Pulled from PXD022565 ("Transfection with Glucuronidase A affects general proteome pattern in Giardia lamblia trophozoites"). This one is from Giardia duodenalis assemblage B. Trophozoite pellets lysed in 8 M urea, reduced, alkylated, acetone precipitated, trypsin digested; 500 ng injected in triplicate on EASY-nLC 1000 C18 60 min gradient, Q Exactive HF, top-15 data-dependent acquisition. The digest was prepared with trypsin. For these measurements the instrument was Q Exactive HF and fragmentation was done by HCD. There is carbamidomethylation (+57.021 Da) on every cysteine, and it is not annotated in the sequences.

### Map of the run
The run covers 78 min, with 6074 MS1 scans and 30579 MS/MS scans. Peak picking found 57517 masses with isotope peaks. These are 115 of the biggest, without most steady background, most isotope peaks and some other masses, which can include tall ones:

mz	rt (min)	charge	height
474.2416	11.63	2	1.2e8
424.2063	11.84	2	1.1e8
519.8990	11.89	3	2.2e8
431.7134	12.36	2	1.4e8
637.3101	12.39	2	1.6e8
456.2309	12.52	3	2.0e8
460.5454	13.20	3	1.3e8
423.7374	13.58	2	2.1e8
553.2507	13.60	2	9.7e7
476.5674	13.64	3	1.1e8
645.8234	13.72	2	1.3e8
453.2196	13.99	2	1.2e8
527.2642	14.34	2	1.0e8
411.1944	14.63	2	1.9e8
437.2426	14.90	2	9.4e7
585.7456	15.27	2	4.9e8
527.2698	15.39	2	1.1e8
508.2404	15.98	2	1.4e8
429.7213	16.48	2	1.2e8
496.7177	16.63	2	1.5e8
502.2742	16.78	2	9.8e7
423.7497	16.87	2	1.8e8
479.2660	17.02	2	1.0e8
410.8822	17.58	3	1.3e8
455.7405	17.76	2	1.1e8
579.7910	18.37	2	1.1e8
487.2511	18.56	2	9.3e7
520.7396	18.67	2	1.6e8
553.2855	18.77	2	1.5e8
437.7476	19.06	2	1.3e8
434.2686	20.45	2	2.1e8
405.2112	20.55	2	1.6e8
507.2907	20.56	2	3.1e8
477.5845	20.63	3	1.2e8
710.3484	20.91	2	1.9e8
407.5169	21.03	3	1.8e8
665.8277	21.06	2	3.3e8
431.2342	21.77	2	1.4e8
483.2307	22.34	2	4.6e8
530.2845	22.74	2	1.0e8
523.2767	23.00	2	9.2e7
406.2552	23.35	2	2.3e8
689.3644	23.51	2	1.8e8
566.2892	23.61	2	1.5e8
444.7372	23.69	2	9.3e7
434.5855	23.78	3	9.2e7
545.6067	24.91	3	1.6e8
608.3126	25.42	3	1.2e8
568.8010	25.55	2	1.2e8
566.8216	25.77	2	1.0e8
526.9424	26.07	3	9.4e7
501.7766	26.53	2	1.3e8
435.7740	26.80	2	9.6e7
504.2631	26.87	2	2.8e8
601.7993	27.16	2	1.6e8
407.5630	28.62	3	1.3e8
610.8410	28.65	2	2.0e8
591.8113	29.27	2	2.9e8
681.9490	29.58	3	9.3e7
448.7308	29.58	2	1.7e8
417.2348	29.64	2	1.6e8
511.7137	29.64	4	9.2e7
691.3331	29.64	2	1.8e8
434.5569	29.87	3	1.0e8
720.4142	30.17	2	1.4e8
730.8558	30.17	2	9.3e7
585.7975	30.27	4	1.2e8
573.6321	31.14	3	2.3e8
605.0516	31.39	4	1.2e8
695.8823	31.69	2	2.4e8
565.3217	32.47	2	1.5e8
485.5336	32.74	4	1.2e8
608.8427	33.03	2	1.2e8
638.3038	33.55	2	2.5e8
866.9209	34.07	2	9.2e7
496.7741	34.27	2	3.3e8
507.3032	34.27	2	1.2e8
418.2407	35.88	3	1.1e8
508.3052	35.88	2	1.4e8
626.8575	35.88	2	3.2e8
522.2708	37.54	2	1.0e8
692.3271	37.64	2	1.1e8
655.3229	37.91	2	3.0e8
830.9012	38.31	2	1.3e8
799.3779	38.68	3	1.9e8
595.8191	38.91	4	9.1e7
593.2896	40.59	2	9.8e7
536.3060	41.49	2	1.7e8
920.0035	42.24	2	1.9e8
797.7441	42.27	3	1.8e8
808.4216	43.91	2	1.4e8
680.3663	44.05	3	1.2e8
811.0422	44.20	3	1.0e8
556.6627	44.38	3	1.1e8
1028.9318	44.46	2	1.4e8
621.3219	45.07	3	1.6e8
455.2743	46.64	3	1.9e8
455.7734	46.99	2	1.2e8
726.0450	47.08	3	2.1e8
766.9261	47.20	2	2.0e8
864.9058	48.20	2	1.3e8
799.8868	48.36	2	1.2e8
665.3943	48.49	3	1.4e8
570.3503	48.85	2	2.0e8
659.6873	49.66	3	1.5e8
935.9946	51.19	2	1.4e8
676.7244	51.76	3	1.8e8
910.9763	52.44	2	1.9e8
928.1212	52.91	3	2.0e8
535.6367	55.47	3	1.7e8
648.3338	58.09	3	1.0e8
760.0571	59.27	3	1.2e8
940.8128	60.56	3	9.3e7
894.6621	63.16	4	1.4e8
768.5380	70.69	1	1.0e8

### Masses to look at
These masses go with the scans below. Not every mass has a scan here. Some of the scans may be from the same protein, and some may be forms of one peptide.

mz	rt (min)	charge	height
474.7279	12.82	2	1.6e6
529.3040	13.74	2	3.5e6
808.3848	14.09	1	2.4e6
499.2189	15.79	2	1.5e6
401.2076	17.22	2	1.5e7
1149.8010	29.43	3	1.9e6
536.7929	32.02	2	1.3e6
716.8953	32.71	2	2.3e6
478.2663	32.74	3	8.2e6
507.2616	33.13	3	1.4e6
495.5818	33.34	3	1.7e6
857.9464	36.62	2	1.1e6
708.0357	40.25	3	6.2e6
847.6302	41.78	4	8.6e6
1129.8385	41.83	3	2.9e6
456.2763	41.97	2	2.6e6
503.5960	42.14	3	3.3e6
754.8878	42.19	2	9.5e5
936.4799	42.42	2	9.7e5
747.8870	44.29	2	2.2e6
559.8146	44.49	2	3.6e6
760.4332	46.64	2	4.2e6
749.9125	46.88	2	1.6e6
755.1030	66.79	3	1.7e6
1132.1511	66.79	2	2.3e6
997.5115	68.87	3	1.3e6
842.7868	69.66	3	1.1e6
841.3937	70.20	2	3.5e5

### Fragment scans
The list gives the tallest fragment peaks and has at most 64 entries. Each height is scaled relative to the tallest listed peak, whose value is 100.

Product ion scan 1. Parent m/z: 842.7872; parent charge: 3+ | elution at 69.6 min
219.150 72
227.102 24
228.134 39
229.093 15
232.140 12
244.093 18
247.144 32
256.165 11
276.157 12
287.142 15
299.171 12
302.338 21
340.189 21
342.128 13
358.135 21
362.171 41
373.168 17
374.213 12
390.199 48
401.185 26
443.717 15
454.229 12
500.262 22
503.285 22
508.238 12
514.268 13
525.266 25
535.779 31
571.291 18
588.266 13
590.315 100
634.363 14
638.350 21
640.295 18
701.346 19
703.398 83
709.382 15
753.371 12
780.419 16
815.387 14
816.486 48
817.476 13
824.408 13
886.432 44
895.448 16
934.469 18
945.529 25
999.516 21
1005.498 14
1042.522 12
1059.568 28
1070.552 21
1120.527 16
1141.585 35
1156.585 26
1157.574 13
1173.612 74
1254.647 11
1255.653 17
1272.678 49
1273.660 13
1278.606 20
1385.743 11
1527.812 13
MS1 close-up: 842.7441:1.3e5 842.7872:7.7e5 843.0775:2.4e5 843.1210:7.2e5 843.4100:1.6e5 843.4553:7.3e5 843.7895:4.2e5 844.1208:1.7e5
Assignments: 276.16 is y2+; 390.20 is y3+; 503.29 is y4+; 590.32 is y5+; 703.40 is y6+; 816.49 is y7+; 945.53 is y8+; 1059.57 is y9+; 1173.61 is y10+; 1272.68 is y11+; 247.14 is b2+; 362.17 is b3+; 588.27 is b5+; 701.35 is b6+; 815.39 is b7+; 886.43 is b8+; 999.52 is b9+; 1070.55 is b10+; 1141.59 is b11+; 373.17 is y3-NH3+; 1156.59 is y10-NH3+; 1255.65 is y11-NH3+; 219.15 is a2+; 227.10 is PE internal; 228.13 is IN internal; 229.09 is NN internal; 244.09 is NE internal; 256.17 is AIA internal; 299.17 is INA internal; 340.19 is PEI internal; 342.13 is DPE internal; 358.14 is NNE internal; 454.23 is PEIN internal; 525.27 is PEINA internal; 638.35 is PEINAI internal
Match: VFDPEINAIAALVNNEILSLNEK (99%)

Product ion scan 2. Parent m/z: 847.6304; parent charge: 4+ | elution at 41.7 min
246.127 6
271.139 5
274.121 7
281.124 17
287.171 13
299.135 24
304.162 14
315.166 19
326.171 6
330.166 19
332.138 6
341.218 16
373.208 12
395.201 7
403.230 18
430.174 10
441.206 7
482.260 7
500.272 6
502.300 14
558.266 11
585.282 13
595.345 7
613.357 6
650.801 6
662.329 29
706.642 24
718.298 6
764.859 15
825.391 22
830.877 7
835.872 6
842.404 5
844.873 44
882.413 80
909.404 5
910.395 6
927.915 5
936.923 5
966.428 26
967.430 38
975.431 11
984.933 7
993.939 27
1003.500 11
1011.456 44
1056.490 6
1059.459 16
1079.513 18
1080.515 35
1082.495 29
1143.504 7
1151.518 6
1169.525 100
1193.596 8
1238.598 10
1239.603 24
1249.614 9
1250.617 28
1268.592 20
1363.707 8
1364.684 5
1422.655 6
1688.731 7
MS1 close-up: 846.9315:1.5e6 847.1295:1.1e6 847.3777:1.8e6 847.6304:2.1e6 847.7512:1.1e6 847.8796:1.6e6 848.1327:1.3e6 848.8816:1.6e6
Assignments: 304.16 is y2+; 403.23 is y3+; 502.30 is y4+; 662.33 is y5+; 825.39 is y6+; 882.41 is y7+; 1011.46 is y8+; 1082.50 is y9+; 1169.53 is y10+; 1268.59 is y11+; 395.20 is b4+; 558.27 is b5+; 718.30 is b6+; 975.43 is b8+; 650.80 is b11++; 764.86 is b13++; 1688.73 is b14+; 844.87 is b14++; 936.92 is b16++; 993.94 is b17++; 1059.46 is b18++; 706.64 is b18+++; 1151.52 is y10-H2O+; 835.87 is b14-H2O++; 927.92 is b16-H2O++; 984.93 is b17-H2O++; 1143.50 is b20-H2O++; 246.13 is LC-CO internal; 274.12 is LC internal; 281.12 is PSN-H2O internal; 299.14 is PSN internal; 326.17 is PID internal; 430.17 is PSNM internal
Match: HSGLYCEKPIDDLCPSNMVSAEGYCVVER via the M+2 peak (99%)

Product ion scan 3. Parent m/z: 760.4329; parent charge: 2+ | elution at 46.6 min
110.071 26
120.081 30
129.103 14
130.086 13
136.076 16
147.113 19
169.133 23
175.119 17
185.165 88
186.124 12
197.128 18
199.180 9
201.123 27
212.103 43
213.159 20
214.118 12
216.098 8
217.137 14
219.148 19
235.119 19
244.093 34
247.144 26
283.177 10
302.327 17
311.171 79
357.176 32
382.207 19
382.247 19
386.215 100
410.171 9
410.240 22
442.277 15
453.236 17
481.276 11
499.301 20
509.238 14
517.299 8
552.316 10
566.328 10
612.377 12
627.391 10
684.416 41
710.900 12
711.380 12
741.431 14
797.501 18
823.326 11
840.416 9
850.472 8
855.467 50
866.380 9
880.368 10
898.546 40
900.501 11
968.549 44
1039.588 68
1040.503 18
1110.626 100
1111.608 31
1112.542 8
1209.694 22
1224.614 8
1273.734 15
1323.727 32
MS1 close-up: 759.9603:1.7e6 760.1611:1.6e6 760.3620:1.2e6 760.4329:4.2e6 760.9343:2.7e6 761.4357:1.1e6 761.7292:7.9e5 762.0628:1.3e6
Assignments: 175.12 is y1+; 386.22 is y3+; 499.30 is y4+; 612.38 is y5+; 741.43 is y6+; 855.47 is y7+; 968.55 is y8+; 1039.59 is y9+; 1110.63 is y10+; 1209.69 is y11+; 1323.73 is y12+; 710.90 is y13++; 197.13 is b2+; 311.17 is b3+; 410.24 is b4+; 481.28 is b5+; 552.32 is b6+; 169.13 is a2+; 283.18 is a3+; 382.25 is a4+; 186.12 is NV-CO internal; 212.10 is PN internal; 214.12 is NV internal; 216.10 is NE-CO internal; 244.09 is NE internal; 357.18 is LNE internal; 382.21 is PNVA internal; 566.33 is PNVAAL internal
Match: VPNVAALNELIPNR (99%)

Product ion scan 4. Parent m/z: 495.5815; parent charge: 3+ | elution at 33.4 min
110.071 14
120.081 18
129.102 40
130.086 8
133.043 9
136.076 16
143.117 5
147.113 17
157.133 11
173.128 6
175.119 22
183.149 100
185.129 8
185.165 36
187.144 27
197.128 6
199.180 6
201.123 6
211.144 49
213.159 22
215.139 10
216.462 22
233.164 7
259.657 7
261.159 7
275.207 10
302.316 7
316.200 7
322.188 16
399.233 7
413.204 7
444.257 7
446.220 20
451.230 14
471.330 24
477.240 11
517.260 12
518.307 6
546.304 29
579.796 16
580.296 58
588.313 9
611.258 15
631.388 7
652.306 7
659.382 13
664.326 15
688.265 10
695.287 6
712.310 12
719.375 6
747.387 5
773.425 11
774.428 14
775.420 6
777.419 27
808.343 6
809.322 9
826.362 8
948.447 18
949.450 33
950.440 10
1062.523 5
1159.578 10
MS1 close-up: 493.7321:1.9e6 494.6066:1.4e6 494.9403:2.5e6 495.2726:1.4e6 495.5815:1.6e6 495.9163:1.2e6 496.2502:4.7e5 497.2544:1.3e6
Assignments: 175.12 is y1+; 322.19 is y2+; 451.23 is y3+; 611.26 is y4+; 712.31 is y5+; 826.36 is y6+; 399.23 is b3+; 546.30 is b4+; 659.38 is b5+; 773.43 is b6+; 695.29 is y5-NH3+; 808.34 is y6-H2O+; 809.32 is y6-NH3+; 518.31 is a4+; 120.08 is immonium F; 133.04 is immonium C(cam)
Match: IREFINTCEFR (99%)

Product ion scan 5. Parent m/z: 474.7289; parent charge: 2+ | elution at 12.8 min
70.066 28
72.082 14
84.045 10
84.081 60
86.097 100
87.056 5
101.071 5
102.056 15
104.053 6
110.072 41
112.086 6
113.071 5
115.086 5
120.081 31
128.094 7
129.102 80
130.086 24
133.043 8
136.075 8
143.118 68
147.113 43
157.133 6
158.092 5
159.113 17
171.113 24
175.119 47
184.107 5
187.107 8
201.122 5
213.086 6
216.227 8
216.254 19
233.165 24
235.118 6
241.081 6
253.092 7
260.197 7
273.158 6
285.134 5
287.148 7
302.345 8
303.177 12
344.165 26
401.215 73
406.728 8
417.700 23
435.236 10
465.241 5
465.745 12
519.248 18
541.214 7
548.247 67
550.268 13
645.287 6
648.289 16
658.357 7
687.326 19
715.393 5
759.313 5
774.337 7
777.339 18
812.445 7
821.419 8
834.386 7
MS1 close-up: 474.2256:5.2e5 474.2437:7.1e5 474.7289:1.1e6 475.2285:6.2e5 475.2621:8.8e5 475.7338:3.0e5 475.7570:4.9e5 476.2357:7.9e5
Assignments: 175.12 is y1+; 401.22 is y3+; 548.25 is b4+; 774.34 is b6+; 158.09 is y1-NH3+; 287.15 is b2-NH3+; 70.07 is immonium P; 84.05 is immonium E-H2O; 102.06 is immonium E; 112.09 is immonium R-NH3; 120.08 is immonium F
Match: FREDPER (95%)

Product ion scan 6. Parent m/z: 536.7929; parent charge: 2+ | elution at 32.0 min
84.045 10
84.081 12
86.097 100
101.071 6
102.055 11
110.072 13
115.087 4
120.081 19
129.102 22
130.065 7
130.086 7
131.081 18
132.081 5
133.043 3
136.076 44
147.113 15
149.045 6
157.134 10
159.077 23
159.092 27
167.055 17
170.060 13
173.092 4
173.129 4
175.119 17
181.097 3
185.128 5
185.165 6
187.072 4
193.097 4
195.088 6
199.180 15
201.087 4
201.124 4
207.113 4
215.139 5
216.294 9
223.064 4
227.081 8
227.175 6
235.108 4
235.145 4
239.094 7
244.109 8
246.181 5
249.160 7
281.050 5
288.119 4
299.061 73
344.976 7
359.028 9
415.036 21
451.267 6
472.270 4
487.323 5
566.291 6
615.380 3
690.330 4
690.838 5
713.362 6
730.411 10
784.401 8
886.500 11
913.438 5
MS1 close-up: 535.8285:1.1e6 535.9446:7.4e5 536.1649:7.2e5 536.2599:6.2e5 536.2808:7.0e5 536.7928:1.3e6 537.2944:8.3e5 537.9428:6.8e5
Assignments: 147.11 is y1+; 246.18 is y2+; 487.32 is y5+; 615.38 is y6+; 730.41 is y7+; 886.50 is y9+; 244.11 is b2+; 129.10 is y1-H2O+; 130.09 is y1-NH3+; 84.05 is immonium Q-NH3; 84.08 is immonium K-NH3; 86.10 is immonium L/I; 101.07 is immonium Q; 159.09 is immonium W
Match: WGVDQAGIVK (99%)

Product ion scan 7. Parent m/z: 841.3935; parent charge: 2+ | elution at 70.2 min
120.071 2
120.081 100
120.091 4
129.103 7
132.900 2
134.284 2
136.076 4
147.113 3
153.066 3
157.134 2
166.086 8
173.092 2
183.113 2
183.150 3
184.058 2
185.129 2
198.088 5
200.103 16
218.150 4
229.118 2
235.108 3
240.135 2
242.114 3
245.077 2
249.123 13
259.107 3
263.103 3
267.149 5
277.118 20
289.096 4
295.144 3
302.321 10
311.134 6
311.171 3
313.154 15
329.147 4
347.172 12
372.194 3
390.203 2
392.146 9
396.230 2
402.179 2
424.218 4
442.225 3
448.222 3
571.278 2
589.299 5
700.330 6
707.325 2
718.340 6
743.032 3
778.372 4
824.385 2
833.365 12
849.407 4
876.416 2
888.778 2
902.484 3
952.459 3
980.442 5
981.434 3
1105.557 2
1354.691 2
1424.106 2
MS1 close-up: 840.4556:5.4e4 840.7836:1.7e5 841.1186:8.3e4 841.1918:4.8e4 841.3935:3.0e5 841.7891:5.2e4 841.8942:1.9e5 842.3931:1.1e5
Assignments: 166.09 is y1+; 313.15 is y2+; 277.12 is b2+; 390.20 is b3+; 718.34 is b7+; 295.14 is y2-H2O+; 259.11 is b2-H2O+; 372.19 is b3-H2O+; 700.33 is b7-H2O+; 249.12 is a2+; 235.11 is DF-CO internal; 242.11 is PSG internal; 245.08 is ED internal; 263.10 is DF internal; 329.15 is PSGS internal; 392.15 is FED internal; 589.30 is PSGSIF internal; 120.08 is immonium F
Match: EFLPSGSIFEDFFF (85%)

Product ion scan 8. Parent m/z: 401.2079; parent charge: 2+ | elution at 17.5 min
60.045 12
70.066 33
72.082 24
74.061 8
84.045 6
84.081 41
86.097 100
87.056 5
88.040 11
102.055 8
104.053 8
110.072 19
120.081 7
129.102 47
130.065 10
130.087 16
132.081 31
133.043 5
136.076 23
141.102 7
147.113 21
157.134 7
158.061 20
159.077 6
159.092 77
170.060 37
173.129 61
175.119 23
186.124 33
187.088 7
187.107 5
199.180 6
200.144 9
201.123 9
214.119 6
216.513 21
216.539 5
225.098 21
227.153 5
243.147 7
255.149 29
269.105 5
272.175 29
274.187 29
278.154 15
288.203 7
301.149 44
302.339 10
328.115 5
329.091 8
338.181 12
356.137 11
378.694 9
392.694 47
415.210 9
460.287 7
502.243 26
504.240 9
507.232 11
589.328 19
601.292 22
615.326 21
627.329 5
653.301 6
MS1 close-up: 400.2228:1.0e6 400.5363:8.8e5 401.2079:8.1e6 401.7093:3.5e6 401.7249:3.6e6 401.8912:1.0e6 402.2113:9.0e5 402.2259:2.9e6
Assignments: 175.12 is y1+; 274.19 is y2+; 504.24 is y4+; 601.29 is y5+; 301.15 is y5++; 201.12 is b2+; 60.05 is a1+; 173.13 is a2+; 392.69 is p-NH3++; 328.12 is PDD internal; 70.07 is immonium P; 72.08 is immonium V; 86.10 is immonium L/I; 88.04 is immonium D
Match: SIPDDVR (90%)

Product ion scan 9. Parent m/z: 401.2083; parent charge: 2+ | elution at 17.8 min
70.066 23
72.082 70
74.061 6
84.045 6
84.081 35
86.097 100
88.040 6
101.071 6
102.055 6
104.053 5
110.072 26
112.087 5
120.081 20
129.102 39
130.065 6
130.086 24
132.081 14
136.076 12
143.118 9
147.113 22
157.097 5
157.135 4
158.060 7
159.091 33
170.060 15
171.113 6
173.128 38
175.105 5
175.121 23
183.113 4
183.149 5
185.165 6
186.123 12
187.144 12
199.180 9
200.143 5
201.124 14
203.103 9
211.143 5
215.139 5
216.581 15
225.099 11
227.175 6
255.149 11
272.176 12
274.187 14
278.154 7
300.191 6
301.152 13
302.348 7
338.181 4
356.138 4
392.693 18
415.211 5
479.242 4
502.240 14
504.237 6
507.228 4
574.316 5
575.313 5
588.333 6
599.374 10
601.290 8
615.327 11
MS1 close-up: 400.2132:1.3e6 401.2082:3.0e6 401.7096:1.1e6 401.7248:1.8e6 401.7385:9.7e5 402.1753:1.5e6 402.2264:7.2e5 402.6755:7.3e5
Same precursor as scan 8 and at about the same time. The peaks in common include scan 8's b2+, y1+, y2+, y4+, y5+ and y5++.
Assignments: 175.12 is y1+; 274.19 is y2+; 504.24 is y4+; 601.29 is y5+; 301.15 is y5++; 201.12 is b2+; 183.11 is b2-H2O+; 173.13 is a2+; 392.69 is p-NH3++; 70.07 is immonium P; 72.08 is immonium V; 86.10 is immonium L/I; 88.04 is immonium D; 112.09 is immonium R-NH3
Match: SIPDDVR (90%)

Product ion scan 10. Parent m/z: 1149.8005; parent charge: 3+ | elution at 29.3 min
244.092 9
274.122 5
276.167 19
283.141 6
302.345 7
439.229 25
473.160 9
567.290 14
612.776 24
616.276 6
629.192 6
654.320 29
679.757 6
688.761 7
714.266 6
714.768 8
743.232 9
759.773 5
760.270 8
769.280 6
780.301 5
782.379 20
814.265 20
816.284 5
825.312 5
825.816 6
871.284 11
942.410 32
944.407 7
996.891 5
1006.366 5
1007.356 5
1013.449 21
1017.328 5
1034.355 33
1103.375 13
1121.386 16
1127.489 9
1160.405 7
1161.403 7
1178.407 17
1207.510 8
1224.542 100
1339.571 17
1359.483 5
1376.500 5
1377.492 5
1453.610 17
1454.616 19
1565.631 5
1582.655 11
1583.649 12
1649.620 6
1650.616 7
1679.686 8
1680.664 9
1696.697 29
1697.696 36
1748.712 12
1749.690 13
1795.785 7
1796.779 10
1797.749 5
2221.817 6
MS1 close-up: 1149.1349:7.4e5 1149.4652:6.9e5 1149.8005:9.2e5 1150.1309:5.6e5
Assignments: 276.17 is y2+; 439.23 is y3+; 567.29 is y4+; 654.32 is y5+; 782.38 is y6+; 942.41 is y7+; 1013.45 is y8+; 1127.49 is y9+; 1224.54 is y10+; 612.78 is y10++; 1339.57 is y11+; 1453.61 is y12+; 1582.66 is y13+; 1696.70 is y14+; 629.19 is b5+; 743.23 is b6+; 814.27 is b7+; 871.28 is b8+; 1034.36 is b9+; 1121.39 is b10+; 1178.41 is b11+; 1376.50 is b13+; 688.76 is b13++; 1649.62 is b15+; 825.31 is b15++; 1748.71 is b16+; 1207.51 is y10-NH3+; 1565.63 is y13-NH3+; 1679.69 is y14-NH3+; 1017.33 is b9-NH3+; 1103.38 is b10-H2O+; 1160.41 is b11-H2O+; 1359.48 is b13-NH3+; 679.76 is b13-H2O++; 759.77 is b14-H2O++; 1006.37 is a9+; 244.09 is NE internal; 274.12 is CL internal; 283.14 is PNA internal; 473.16 is NEND internal; 760.27 is b14-H2O++ 13C; 825.82 is b15++ 13C; 1161.40 is b11-H2O+ 13C; 1377.49 is b13+ 13C; 1454.62 is y12+ 13C; 1583.65 is y13+ 13C; 1650.62 is b15+ 13C; 1697.70 is y14+ 13C
Match: NGCHCNAGYSGPTCLVNENDPNACQSQYTR via the M+3 peak (95%)

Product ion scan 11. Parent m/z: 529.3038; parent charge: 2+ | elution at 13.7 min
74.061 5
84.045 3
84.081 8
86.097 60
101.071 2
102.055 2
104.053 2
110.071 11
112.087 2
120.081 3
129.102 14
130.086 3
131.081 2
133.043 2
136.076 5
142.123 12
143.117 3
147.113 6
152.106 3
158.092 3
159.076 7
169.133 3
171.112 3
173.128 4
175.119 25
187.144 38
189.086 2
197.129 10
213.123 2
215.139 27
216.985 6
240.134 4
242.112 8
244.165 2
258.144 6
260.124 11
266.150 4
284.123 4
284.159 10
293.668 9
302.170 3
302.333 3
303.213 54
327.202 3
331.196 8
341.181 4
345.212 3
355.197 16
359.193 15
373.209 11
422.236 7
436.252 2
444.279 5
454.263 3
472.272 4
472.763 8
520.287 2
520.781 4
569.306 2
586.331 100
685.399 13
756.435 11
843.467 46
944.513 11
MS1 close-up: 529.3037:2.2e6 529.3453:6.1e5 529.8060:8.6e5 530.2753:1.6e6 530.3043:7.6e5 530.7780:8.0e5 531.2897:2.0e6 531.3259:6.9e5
Assignments: 175.12 is y1+; 303.21 is y2+; 586.33 is y5+; 293.67 is y5++; 685.40 is y6+; 756.44 is y7+; 843.47 is y8+; 422.24 is y8++; 944.51 is y9+; 472.76 is y9++; 215.14 is b2+; 302.17 is b3+; 373.21 is b4+; 472.27 is b5+; 158.09 is y1-NH3+; 569.31 is y5-NH3+; 197.13 is b2-H2O+; 284.16 is b3-H2O+; 355.20 is b4-H2O+; 454.26 is b5-H2O+; 187.14 is a2+; 345.21 is a4+; 444.28 is a5+; 131.08 is SA-CO internal; 143.12 is AV-CO internal; 159.08 is SA internal; 171.11 is AV internal; 189.09 is TS internal; 240.13 is SAV-H2O internal; 242.11 is TSA-H2O internal; 258.14 is SAV internal; 260.12 is TSA internal; 284.12 is PAD internal; 359.19 is TSAV internal; 74.06 is immonium T; 84.08 is immonium K-NH3; 86.10 is immonium L/I; 112.09 is immonium R-NH3
Match: ITSAVPADKR (99%)

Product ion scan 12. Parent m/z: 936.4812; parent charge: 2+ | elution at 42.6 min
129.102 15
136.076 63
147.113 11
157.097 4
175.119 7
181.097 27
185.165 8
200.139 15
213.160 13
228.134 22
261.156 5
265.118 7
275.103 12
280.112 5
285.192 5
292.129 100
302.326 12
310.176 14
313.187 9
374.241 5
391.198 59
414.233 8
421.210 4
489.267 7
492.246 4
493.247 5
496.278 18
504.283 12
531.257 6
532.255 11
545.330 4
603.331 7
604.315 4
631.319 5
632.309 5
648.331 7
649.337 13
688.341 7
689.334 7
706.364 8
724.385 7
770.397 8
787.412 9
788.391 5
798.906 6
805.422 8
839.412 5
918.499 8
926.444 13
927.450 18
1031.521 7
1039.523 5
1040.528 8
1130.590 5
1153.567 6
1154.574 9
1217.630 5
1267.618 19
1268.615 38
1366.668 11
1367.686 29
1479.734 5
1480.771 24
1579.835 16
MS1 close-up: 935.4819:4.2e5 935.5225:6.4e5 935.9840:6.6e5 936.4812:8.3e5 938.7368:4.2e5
Assignments: 147.11 is y1+; 261.16 is y2+; 374.24 is y3+; 489.27 is y4+; 1031.52 is y9+; 1130.59 is y10+; 1217.63 is y11+; 770.40 is y15++; 798.91 is y16++; 129.10 is y1-H2O+; 1367.69 is y13-H2O+; 1366.67 is b14-NH3+; 927.45 is p-H2O++
Match: FQGPGPASVNSDILDLNK (90%)

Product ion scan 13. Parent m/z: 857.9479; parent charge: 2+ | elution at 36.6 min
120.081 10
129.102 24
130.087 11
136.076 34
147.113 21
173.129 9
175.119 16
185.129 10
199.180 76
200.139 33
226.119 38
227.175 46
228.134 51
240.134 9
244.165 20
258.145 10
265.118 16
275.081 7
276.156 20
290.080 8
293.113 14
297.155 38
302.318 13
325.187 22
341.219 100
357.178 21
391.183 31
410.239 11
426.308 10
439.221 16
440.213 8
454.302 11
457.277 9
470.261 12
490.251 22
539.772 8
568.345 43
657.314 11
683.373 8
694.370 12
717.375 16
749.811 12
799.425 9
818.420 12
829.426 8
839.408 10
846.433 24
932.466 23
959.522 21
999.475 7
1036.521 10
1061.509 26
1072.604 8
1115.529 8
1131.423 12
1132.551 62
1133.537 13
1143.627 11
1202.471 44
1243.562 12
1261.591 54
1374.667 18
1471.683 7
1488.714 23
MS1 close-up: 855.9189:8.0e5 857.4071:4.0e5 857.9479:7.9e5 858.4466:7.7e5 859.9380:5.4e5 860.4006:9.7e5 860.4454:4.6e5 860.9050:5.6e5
Assignments: 147.11 is y1+; 276.16 is y2+; 391.18 is y3+; 490.25 is y4+; 717.38 is y6+; 818.42 is y7+; 932.47 is y8+; 1061.51 is y9+; 1132.55 is y10+; 1261.59 is y11+; 1374.67 is y12+; 1488.71 is y13+; 227.18 is b2+; 341.22 is b3+; 454.30 is b4+; 129.10 is y1-H2O+; 130.09 is y1-NH3+; 258.15 is y2-H2O+; 1115.53 is y10-NH3+; 1471.68 is y13-NH3+; 199.18 is a2+; 426.31 is a4+; 200.14 is IN-CO internal; 228.13 is IN internal; 357.18 is NLE internal; 470.26 is INLE internal
Match: IINLEAENTNLVDEK (99%)

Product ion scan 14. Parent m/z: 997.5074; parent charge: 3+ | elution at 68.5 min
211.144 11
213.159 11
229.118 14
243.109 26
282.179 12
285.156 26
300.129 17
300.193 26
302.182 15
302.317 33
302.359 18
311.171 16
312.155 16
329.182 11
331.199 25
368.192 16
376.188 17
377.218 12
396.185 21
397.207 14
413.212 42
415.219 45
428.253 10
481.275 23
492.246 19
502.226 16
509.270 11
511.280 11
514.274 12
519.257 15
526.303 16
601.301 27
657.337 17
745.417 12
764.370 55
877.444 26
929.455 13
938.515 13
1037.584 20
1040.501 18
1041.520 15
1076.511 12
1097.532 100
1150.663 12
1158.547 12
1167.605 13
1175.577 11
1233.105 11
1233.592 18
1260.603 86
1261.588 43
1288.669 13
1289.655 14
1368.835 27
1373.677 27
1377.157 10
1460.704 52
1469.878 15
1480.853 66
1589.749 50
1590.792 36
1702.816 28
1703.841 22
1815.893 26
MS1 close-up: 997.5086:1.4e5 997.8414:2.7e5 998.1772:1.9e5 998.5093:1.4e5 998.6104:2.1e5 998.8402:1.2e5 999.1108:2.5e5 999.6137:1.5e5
Assignments: 377.22 is y3+; 514.27 is y4+; 601.30 is y5+; 764.37 is y6+; 877.44 is y7+; 1040.50 is y8+; 1097.53 is y9+; 1260.60 is y10+; 1373.68 is y11+; 1460.70 is y12+; 1589.75 is y13+; 1702.82 is y14+; 1815.89 is y15+; 1167.61 is y20++; 1233.11 is y21++; 1289.66 is y22++; 285.16 is b3+; 413.21 is b4+; 526.30 is b5+; 657.34 is b6+; 929.46 is b9+; 1076.51 is b10+; 1175.58 is b11+; 1288.67 is b12+; 396.19 is b4-NH3+; 509.27 is b5-NH3+; 1158.55 is b11-NH3+; 213.16 is VL internal; 243.11 is NQ internal; 300.13 is GNQ internal
Match: LGNQLMGSQFVLLESLYGYIYSHTTR (99%)

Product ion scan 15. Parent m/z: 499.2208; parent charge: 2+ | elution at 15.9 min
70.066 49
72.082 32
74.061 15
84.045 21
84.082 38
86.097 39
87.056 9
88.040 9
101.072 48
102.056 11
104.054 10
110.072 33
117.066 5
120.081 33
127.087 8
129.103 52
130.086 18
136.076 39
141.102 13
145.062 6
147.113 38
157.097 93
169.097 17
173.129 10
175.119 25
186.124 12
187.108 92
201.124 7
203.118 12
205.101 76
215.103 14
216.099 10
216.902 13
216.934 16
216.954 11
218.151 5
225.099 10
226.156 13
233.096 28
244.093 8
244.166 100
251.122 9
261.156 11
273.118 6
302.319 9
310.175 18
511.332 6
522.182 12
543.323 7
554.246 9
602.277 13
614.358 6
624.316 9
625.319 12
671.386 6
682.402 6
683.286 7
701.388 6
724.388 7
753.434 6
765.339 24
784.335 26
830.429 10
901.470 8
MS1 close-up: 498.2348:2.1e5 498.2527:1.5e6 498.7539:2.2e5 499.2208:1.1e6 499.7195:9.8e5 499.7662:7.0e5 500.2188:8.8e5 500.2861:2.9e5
Assignments: 147.11 is y1+; 244.17 is y2+; 602.28 is y6+; 765.34 is y7+; 233.10 is b2+; 129.10 is y1-H2O+; 130.09 is y1-NH3+; 226.16 is y2-H2O+; 74.06 is a1+; 205.10 is a2+; 244.09 is GDA internal; 70.07 is immonium P; 84.08 is immonium K-NH3; 88.04 is immonium D; 104.05 is immonium M; 136.08 is immonium Y
Match: TMYGDADPK (99%)

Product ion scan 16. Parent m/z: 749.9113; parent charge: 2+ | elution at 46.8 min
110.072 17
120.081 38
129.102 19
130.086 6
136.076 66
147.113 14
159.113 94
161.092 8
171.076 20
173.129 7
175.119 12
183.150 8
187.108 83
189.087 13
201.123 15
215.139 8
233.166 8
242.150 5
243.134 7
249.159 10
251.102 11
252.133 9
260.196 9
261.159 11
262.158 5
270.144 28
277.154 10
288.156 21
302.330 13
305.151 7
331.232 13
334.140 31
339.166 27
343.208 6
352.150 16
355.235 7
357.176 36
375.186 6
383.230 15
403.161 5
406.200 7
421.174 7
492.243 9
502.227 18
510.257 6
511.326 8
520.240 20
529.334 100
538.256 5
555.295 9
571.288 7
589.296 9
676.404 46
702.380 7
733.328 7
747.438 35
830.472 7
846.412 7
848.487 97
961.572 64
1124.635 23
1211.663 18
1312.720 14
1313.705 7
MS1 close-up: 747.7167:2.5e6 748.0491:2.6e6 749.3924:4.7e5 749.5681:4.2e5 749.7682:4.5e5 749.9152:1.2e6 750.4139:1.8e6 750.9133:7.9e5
Assignments: 147.11 is y1+; 260.20 is y2+; 331.23 is y3+; 529.33 is y5+; 676.40 is y6+; 747.44 is y7+; 848.49 is y8+; 961.57 is y9+; 1124.64 is y10+; 1211.66 is y11+; 1312.72 is y12+; 187.11 is b2+; 288.16 is b3+; 375.19 is b4+; 538.26 is b5+; 129.10 is y1-H2O+; 130.09 is y1-NH3+; 511.33 is y5-H2O+; 830.47 is y8-H2O+; 270.14 is b3-H2O+; 357.18 is b4-H2O+; 520.24 is b5-H2O+; 159.11 is a2+; 510.26 is a5+; 161.09 is TS-CO internal; 171.08 is TS-H2O internal; 173.13 is VT-CO internal; 189.09 is TS internal; 201.12 is VT internal; 215.14 is IT internal; 249.16 is YI-CO internal; 251.10 is SY internal; 277.15 is YI internal; 334.14 is TSY-H2O internal; 352.15 is TSY internal; 383.23 is PTAL internal; 120.08 is immonium F; 136.08 is immonium Y
Match: SVTSYITAFPTALK (99%)

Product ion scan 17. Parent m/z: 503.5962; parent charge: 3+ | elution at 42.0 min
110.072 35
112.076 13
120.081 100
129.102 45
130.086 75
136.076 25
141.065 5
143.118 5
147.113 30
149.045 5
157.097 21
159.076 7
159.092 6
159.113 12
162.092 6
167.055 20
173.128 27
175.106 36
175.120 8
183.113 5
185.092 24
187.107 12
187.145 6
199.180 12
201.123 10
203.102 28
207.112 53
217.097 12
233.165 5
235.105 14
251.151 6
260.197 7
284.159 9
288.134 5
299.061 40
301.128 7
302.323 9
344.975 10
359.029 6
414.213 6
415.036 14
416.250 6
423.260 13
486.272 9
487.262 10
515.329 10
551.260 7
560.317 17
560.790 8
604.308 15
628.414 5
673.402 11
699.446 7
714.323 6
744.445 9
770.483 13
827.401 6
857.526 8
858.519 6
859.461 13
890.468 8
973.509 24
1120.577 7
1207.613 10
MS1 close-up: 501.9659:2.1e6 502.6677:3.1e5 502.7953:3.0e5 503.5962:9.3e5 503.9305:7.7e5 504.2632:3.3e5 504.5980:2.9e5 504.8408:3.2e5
Assignments: 147.11 is y1+; 260.20 is y2+; 423.26 is y3+; 560.32 is y4+; 673.40 is y5+; 744.45 is y6+; 859.46 is y7+; 973.51 is y8+; 487.26 is y8++; 1120.58 is y9+; 560.79 is y9++; 1207.61 is y10+; 604.31 is y10++; 203.10 is b2+; 129.10 is y1-H2O+; 130.09 is y1-NH3+; 185.09 is b2-H2O+; 284.16 is b3-H2O+; 175.11 is a2+; 159.11 is VS-CO internal; 173.13 is TV-CO internal; 183.11 is TV-H2O internal; 187.11 is VS internal; 201.12 is TV internal; 251.15 is LH internal; 301.13 is HY internal; 414.21 is LHY internal; 110.07 is immonium H; 120.08 is immonium F; 136.08 is immonium Y
Match: TTVSFNDALHYLK (99%)
Looks chimeric with: FSAALLNLR, charge 2, m/z 502.80; its peaks: 175.12 is y1+; 235.11 is b2+; 515.33 is y4+; 628.41 is y5+; 699.45 is y6+; 770.48 is y7+

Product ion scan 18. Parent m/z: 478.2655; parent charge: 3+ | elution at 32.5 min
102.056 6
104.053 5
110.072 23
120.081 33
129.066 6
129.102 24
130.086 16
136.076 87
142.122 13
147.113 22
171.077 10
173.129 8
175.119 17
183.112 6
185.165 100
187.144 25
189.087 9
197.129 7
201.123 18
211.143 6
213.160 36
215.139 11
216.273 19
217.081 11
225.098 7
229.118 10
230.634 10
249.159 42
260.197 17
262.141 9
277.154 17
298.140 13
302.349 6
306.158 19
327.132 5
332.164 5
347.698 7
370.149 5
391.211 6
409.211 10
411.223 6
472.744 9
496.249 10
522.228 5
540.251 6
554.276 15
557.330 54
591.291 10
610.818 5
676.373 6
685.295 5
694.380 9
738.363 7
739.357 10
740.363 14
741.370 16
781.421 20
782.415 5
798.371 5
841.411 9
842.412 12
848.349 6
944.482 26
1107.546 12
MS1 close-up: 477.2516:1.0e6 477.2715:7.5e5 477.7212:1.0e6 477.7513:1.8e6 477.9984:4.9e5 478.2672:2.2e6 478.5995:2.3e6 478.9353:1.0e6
Assignments: 147.11 is y1+; 260.20 is y2+; 557.33 is y5+; 694.38 is y6+; 347.70 is y6++; 781.42 is y7+; 391.21 is y7++; 944.48 is y8+; 472.74 is y8++; 1107.55 is y9+; 554.28 is y9++; 610.82 is y10++; 213.16 is b2+; 129.10 is y1-H2O+; 130.09 is y1-NH3+; 676.37 is y6-H2O+; 185.17 is a2+; 225.10 is SH internal; 249.16 is LY-CO internal; 277.15 is LY internal; 298.14 is PAE internal; 306.16 is HPA internal; 327.13 is YY internal; 411.22 is PAEL internal; 102.06 is immonium E; 110.07 is immonium H; 136.08 is immonium Y
Match: IVLYYSHPAELK (99%)

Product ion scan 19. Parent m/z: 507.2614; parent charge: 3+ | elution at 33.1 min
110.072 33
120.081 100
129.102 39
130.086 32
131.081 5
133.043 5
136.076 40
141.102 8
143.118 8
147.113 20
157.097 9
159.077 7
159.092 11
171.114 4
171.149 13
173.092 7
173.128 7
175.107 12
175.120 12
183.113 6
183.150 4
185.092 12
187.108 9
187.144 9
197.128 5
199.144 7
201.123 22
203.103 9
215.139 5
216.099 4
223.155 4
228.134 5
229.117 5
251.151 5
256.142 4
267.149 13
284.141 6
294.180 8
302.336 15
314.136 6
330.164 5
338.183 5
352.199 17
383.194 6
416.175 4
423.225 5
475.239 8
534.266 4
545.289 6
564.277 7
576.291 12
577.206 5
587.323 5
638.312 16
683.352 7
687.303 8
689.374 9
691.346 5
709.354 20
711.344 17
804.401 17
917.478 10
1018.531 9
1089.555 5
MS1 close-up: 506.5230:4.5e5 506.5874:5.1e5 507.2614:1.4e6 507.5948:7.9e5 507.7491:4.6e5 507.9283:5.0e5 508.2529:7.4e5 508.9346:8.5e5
Assignments: 175.12 is y1+; 338.18 is y2+; 475.24 is y3+; 576.29 is y4+; 689.37 is y5+; 804.40 is y6+; 917.48 is y7+; 1018.53 is y8+; 545.29 is y9++; 203.10 is b2+; 185.09 is b2-H2O+; 314.14 is b3-H2O+; 175.11 is a2+; 330.16 is TEV internal; 352.20 is ITH internal; 110.07 is immonium H; 136.08 is immonium Y
Match: TTEVATLDITHYR (99%)

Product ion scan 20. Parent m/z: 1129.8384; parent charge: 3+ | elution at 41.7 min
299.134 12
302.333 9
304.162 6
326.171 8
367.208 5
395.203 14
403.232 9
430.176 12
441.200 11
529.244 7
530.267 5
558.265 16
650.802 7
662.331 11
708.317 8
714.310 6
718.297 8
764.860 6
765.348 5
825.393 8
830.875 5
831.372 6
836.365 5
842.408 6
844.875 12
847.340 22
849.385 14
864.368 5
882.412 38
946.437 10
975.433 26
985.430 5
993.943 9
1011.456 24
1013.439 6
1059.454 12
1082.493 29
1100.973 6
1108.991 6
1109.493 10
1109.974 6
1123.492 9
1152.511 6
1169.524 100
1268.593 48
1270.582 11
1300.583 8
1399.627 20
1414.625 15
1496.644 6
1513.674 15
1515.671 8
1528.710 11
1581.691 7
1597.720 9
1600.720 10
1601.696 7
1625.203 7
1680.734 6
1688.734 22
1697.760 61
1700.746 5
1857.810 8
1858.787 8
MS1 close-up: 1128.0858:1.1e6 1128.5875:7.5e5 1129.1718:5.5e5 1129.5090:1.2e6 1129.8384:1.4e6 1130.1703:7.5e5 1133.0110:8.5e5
Assignments: 304.16 is y2+; 403.23 is y3+; 662.33 is y5+; 825.39 is y6+; 882.41 is y7+; 1011.46 is y8+; 1082.49 is y9+; 1169.52 is y10+; 1268.59 is y11+; 1399.63 is y12+; 1513.67 is y13+; 1600.72 is y14+; 1697.76 is y15+; 849.39 is y15++; 1100.97 is y19++; 1414.63 is y24++; 395.20 is b4+; 558.27 is b5+; 718.30 is b6+; 847.34 is b7+; 975.43 is b8+; 650.80 is b11++; 708.32 is b12++; 1528.71 is b13+; 764.86 is b13++; 1688.73 is b14+; 844.88 is b14++; 993.94 is b17++; 1059.45 is b18++; 1108.99 is b19++; 1152.51 is b20++; 1496.64 is y13-NH3+; 1680.73 is y15-NH3+; 836.37 is b14-NH3++; 985.43 is b17-NH3++; 367.21 is a4+; 1123.49 is p-NH3+++; 299.13 is PSN internal; 326.17 is PID internal; 430.18 is PSNM internal; 441.20 is PIDD internal; 529.24 is PSNMV internal; 714.31 is PIDDLC internal; 1109.49 is b19++ 13C
Match: HSGLYCEKPIDDLCPSNMVSAEGYCVVER via the M+2 peak (99%)

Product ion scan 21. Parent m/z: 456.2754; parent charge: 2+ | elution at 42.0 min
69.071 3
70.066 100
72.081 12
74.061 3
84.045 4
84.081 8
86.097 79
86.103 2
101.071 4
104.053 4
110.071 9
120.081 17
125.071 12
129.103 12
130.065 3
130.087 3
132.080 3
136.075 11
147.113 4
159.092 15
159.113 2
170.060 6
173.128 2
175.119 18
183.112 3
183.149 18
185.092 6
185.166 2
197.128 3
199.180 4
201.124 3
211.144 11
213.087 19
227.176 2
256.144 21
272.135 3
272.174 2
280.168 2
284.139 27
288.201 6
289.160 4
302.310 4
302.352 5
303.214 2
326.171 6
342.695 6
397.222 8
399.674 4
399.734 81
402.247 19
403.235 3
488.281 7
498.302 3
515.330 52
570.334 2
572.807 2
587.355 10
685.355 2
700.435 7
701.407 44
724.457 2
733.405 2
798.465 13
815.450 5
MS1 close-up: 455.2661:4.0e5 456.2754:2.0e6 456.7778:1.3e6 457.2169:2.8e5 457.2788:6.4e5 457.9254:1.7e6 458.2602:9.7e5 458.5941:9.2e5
Assignments: 175.12 is y1+; 289.16 is y2+; 402.25 is y3+; 515.33 is y4+; 701.41 is y5+; 798.47 is y6+; 399.73 is y6++; 211.14 is b2+; 397.22 is b3+; 272.14 is y2-NH3+; 498.30 is y4-NH3+; 342.70 is y5-NH3++; 183.15 is a2+; 199.18 is LL-CO internal; 227.18 is LL internal; 256.14 is PW-CO internal; 284.14 is PW internal; 70.07 is immonium P; 86.10 is immonium L/I; 159.09 is immonium W
Match: IPWLLNR (99%)

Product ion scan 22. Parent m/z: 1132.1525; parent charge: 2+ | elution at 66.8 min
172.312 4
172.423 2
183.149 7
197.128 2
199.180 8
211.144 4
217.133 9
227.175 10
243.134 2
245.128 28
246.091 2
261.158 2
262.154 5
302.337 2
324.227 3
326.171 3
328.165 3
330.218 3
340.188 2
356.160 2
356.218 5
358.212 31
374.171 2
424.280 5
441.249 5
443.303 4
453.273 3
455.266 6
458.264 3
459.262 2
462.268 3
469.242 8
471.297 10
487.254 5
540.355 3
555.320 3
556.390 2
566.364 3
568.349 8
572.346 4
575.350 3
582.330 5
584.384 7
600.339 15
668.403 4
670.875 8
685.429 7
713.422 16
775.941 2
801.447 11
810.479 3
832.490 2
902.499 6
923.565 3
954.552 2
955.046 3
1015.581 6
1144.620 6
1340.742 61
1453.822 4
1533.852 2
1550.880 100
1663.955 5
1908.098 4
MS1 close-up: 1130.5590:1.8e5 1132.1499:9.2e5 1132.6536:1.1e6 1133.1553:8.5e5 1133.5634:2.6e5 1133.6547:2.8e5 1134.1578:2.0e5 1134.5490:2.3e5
Assignments: 262.15 is y2+; 462.27 is y4+; 575.35 is y5+; 801.45 is y7+; 902.50 is y8+; 1015.58 is y9+; 1144.62 is y10+; 1340.74 is y12+; 670.88 is y12++; 1453.82 is y13+; 1550.88 is y14+; 775.94 is y14++; 1663.96 is y15+; 832.49 is y15++; 1908.10 is y17+; 954.55 is y17++; 227.18 is b2+; 356.22 is b3+; 453.27 is b4+; 600.34 is b5+; 713.42 is b6+; 810.48 is b7+; 923.57 is b8+; 245.13 is y2-NH3+; 358.21 is y3-NH3+; 1533.85 is y14-NH3+; 582.33 is b5-H2O+; 199.18 is a2+; 572.35 is a5+; 685.43 is a6+; 183.15 is LP-CO internal; 197.13 is PV internal; 211.14 is LP internal; 243.13 is LE internal; 261.16 is FL internal; 324.23 is LPI internal; 326.17 is PVE internal; 340.19 is LEP internal; 356.16 is EPF-H2O internal; 374.17 is EPF internal; 455.27 is PFLP internal; 471.30 is FLPI internal; 487.25 is LEPF internal; 568.35 is PFLPI internal; 955.05 is y17++ 13C
Match: LLEPFLPIPVELTPEISLSR (99%)

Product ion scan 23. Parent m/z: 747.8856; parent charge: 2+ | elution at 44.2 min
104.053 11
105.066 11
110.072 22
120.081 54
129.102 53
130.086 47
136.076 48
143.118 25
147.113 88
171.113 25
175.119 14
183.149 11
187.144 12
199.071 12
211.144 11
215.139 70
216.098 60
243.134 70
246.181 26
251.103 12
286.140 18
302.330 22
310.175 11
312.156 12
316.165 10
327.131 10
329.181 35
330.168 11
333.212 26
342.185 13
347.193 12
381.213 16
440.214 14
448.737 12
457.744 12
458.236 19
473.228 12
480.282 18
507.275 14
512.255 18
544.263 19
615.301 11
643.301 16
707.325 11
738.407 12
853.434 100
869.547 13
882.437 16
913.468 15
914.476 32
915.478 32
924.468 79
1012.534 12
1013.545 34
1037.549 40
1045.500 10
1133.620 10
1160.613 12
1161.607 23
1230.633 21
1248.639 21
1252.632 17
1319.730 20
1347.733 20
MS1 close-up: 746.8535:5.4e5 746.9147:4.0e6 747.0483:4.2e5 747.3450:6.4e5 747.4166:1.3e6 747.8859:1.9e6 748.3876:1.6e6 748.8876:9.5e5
Assignments: 147.11 is y1+; 310.18 is y2+; 381.21 is y3+; 512.26 is y4+; 643.30 is y5+; 853.43 is y7+; 924.47 is y8+; 1037.55 is y9+; 1252.63 is y11+; 243.13 is b2+; 330.17 is b3+; 129.10 is y1-H2O+; 130.09 is y1-NH3+; 312.16 is b3-H2O+; 440.21 is b4-H2O+; 215.14 is a2+; 183.15 is PI-CO internal; 211.14 is PI internal; 216.10 is SQ internal; 329.18 is SQL internal; 342.19 is PIM internal; 473.23 is PIMM internal; 544.26 is PIMMA internal; 707.33 is PIMMAY internal; 104.05 is immonium M; 136.08 is immonium Y
Match: LESQLAPIMMAYK (99%)

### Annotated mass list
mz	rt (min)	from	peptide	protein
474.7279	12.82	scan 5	FREDPER	Alanine--tRNA ligase (A0A132NYX9)
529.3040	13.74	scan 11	ITSAVPADKR	Uridine kinase (A0A132NQN9)
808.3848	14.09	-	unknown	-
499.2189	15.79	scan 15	TMYGDADPK	-
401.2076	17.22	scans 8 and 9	SIPDDVR	Uridine kinase (A0A132NQN9)
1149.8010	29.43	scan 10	NGCHCNAGYSGPTCLVNENDPNACQSQYTR via the M+3 peak	-
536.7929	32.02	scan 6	WGVDQAGIVK	Alanine--tRNA ligase (A0A132NYX9)
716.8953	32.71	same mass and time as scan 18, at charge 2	IVLYYSHPAELK	-
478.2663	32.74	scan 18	IVLYYSHPAELK	-
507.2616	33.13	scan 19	TTEVATLDITHYR	Alanine--tRNA ligase (A0A132NYX9)
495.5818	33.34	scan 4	IREFINTCEFR	Uridine kinase (A0A132NQN9)
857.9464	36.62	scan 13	IINLEAENTNLVDEK	-
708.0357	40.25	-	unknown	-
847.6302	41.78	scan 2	HSGLYCEKPIDDLCPSNMVSAEGYCVVER via the M+2 peak	-
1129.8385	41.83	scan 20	HSGLYCEKPIDDLCPSNMVSAEGYCVVER via the M+2 peak	-
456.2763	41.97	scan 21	IPWLLNR	Alanine--tRNA ligase (A0A132NYX9)
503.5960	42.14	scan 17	TTVSFNDALHYLK	Uridine kinase (A0A132NQN9)
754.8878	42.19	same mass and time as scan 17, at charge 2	TTVSFNDALHYLK	Uridine kinase (A0A132NQN9)
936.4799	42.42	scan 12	FQGPGPASVNSDILDLNK	-
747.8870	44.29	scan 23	LESQLAPIMMAYK	Uridine kinase (A0A132NQN9)
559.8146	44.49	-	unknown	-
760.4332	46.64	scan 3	VPNVAALNELIPNR	Uridine kinase (A0A132NQN9)
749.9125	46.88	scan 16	SVTSYITAFPTALK	Alanine--tRNA ligase (A0A132NYX9)
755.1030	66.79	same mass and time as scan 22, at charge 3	LLEPFLPIPVELTPEISLSR	Uridine kinase (A0A132NQN9)
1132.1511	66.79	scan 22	LLEPFLPIPVELTPEISLSR	Uridine kinase (A0A132NQN9)
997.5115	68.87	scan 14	LGNQLMGSQFVLLESLYGYIYSHTTR	-
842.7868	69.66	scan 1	VFDPEINAIAALVNNEILSLNEK	Uridine kinase (A0A132NQN9)
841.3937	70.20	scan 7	EFLPSGSIFEDFFF	Uridine kinase (A0A132NQN9)

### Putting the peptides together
- Scans 1, 3, 4, 7, 8, 9, 11, 17, 22 and 23: 9 peptides of Uridine kinase (QR46_3686, A0A132NQN9). These scans cover residues 66-88, 174-186, 266-278, 286-299, 302-312, 323-329, 448-457 and 565-598 of its 598 residues.
- Scans 5, 6, 16, 19 and 21: 5 peptides of Alanine--tRNA ligase (QR46_0710, A0A132NYX9). These scans cover residues 24-30, 271-291, 672-684 and 805-814 of its 969 residues.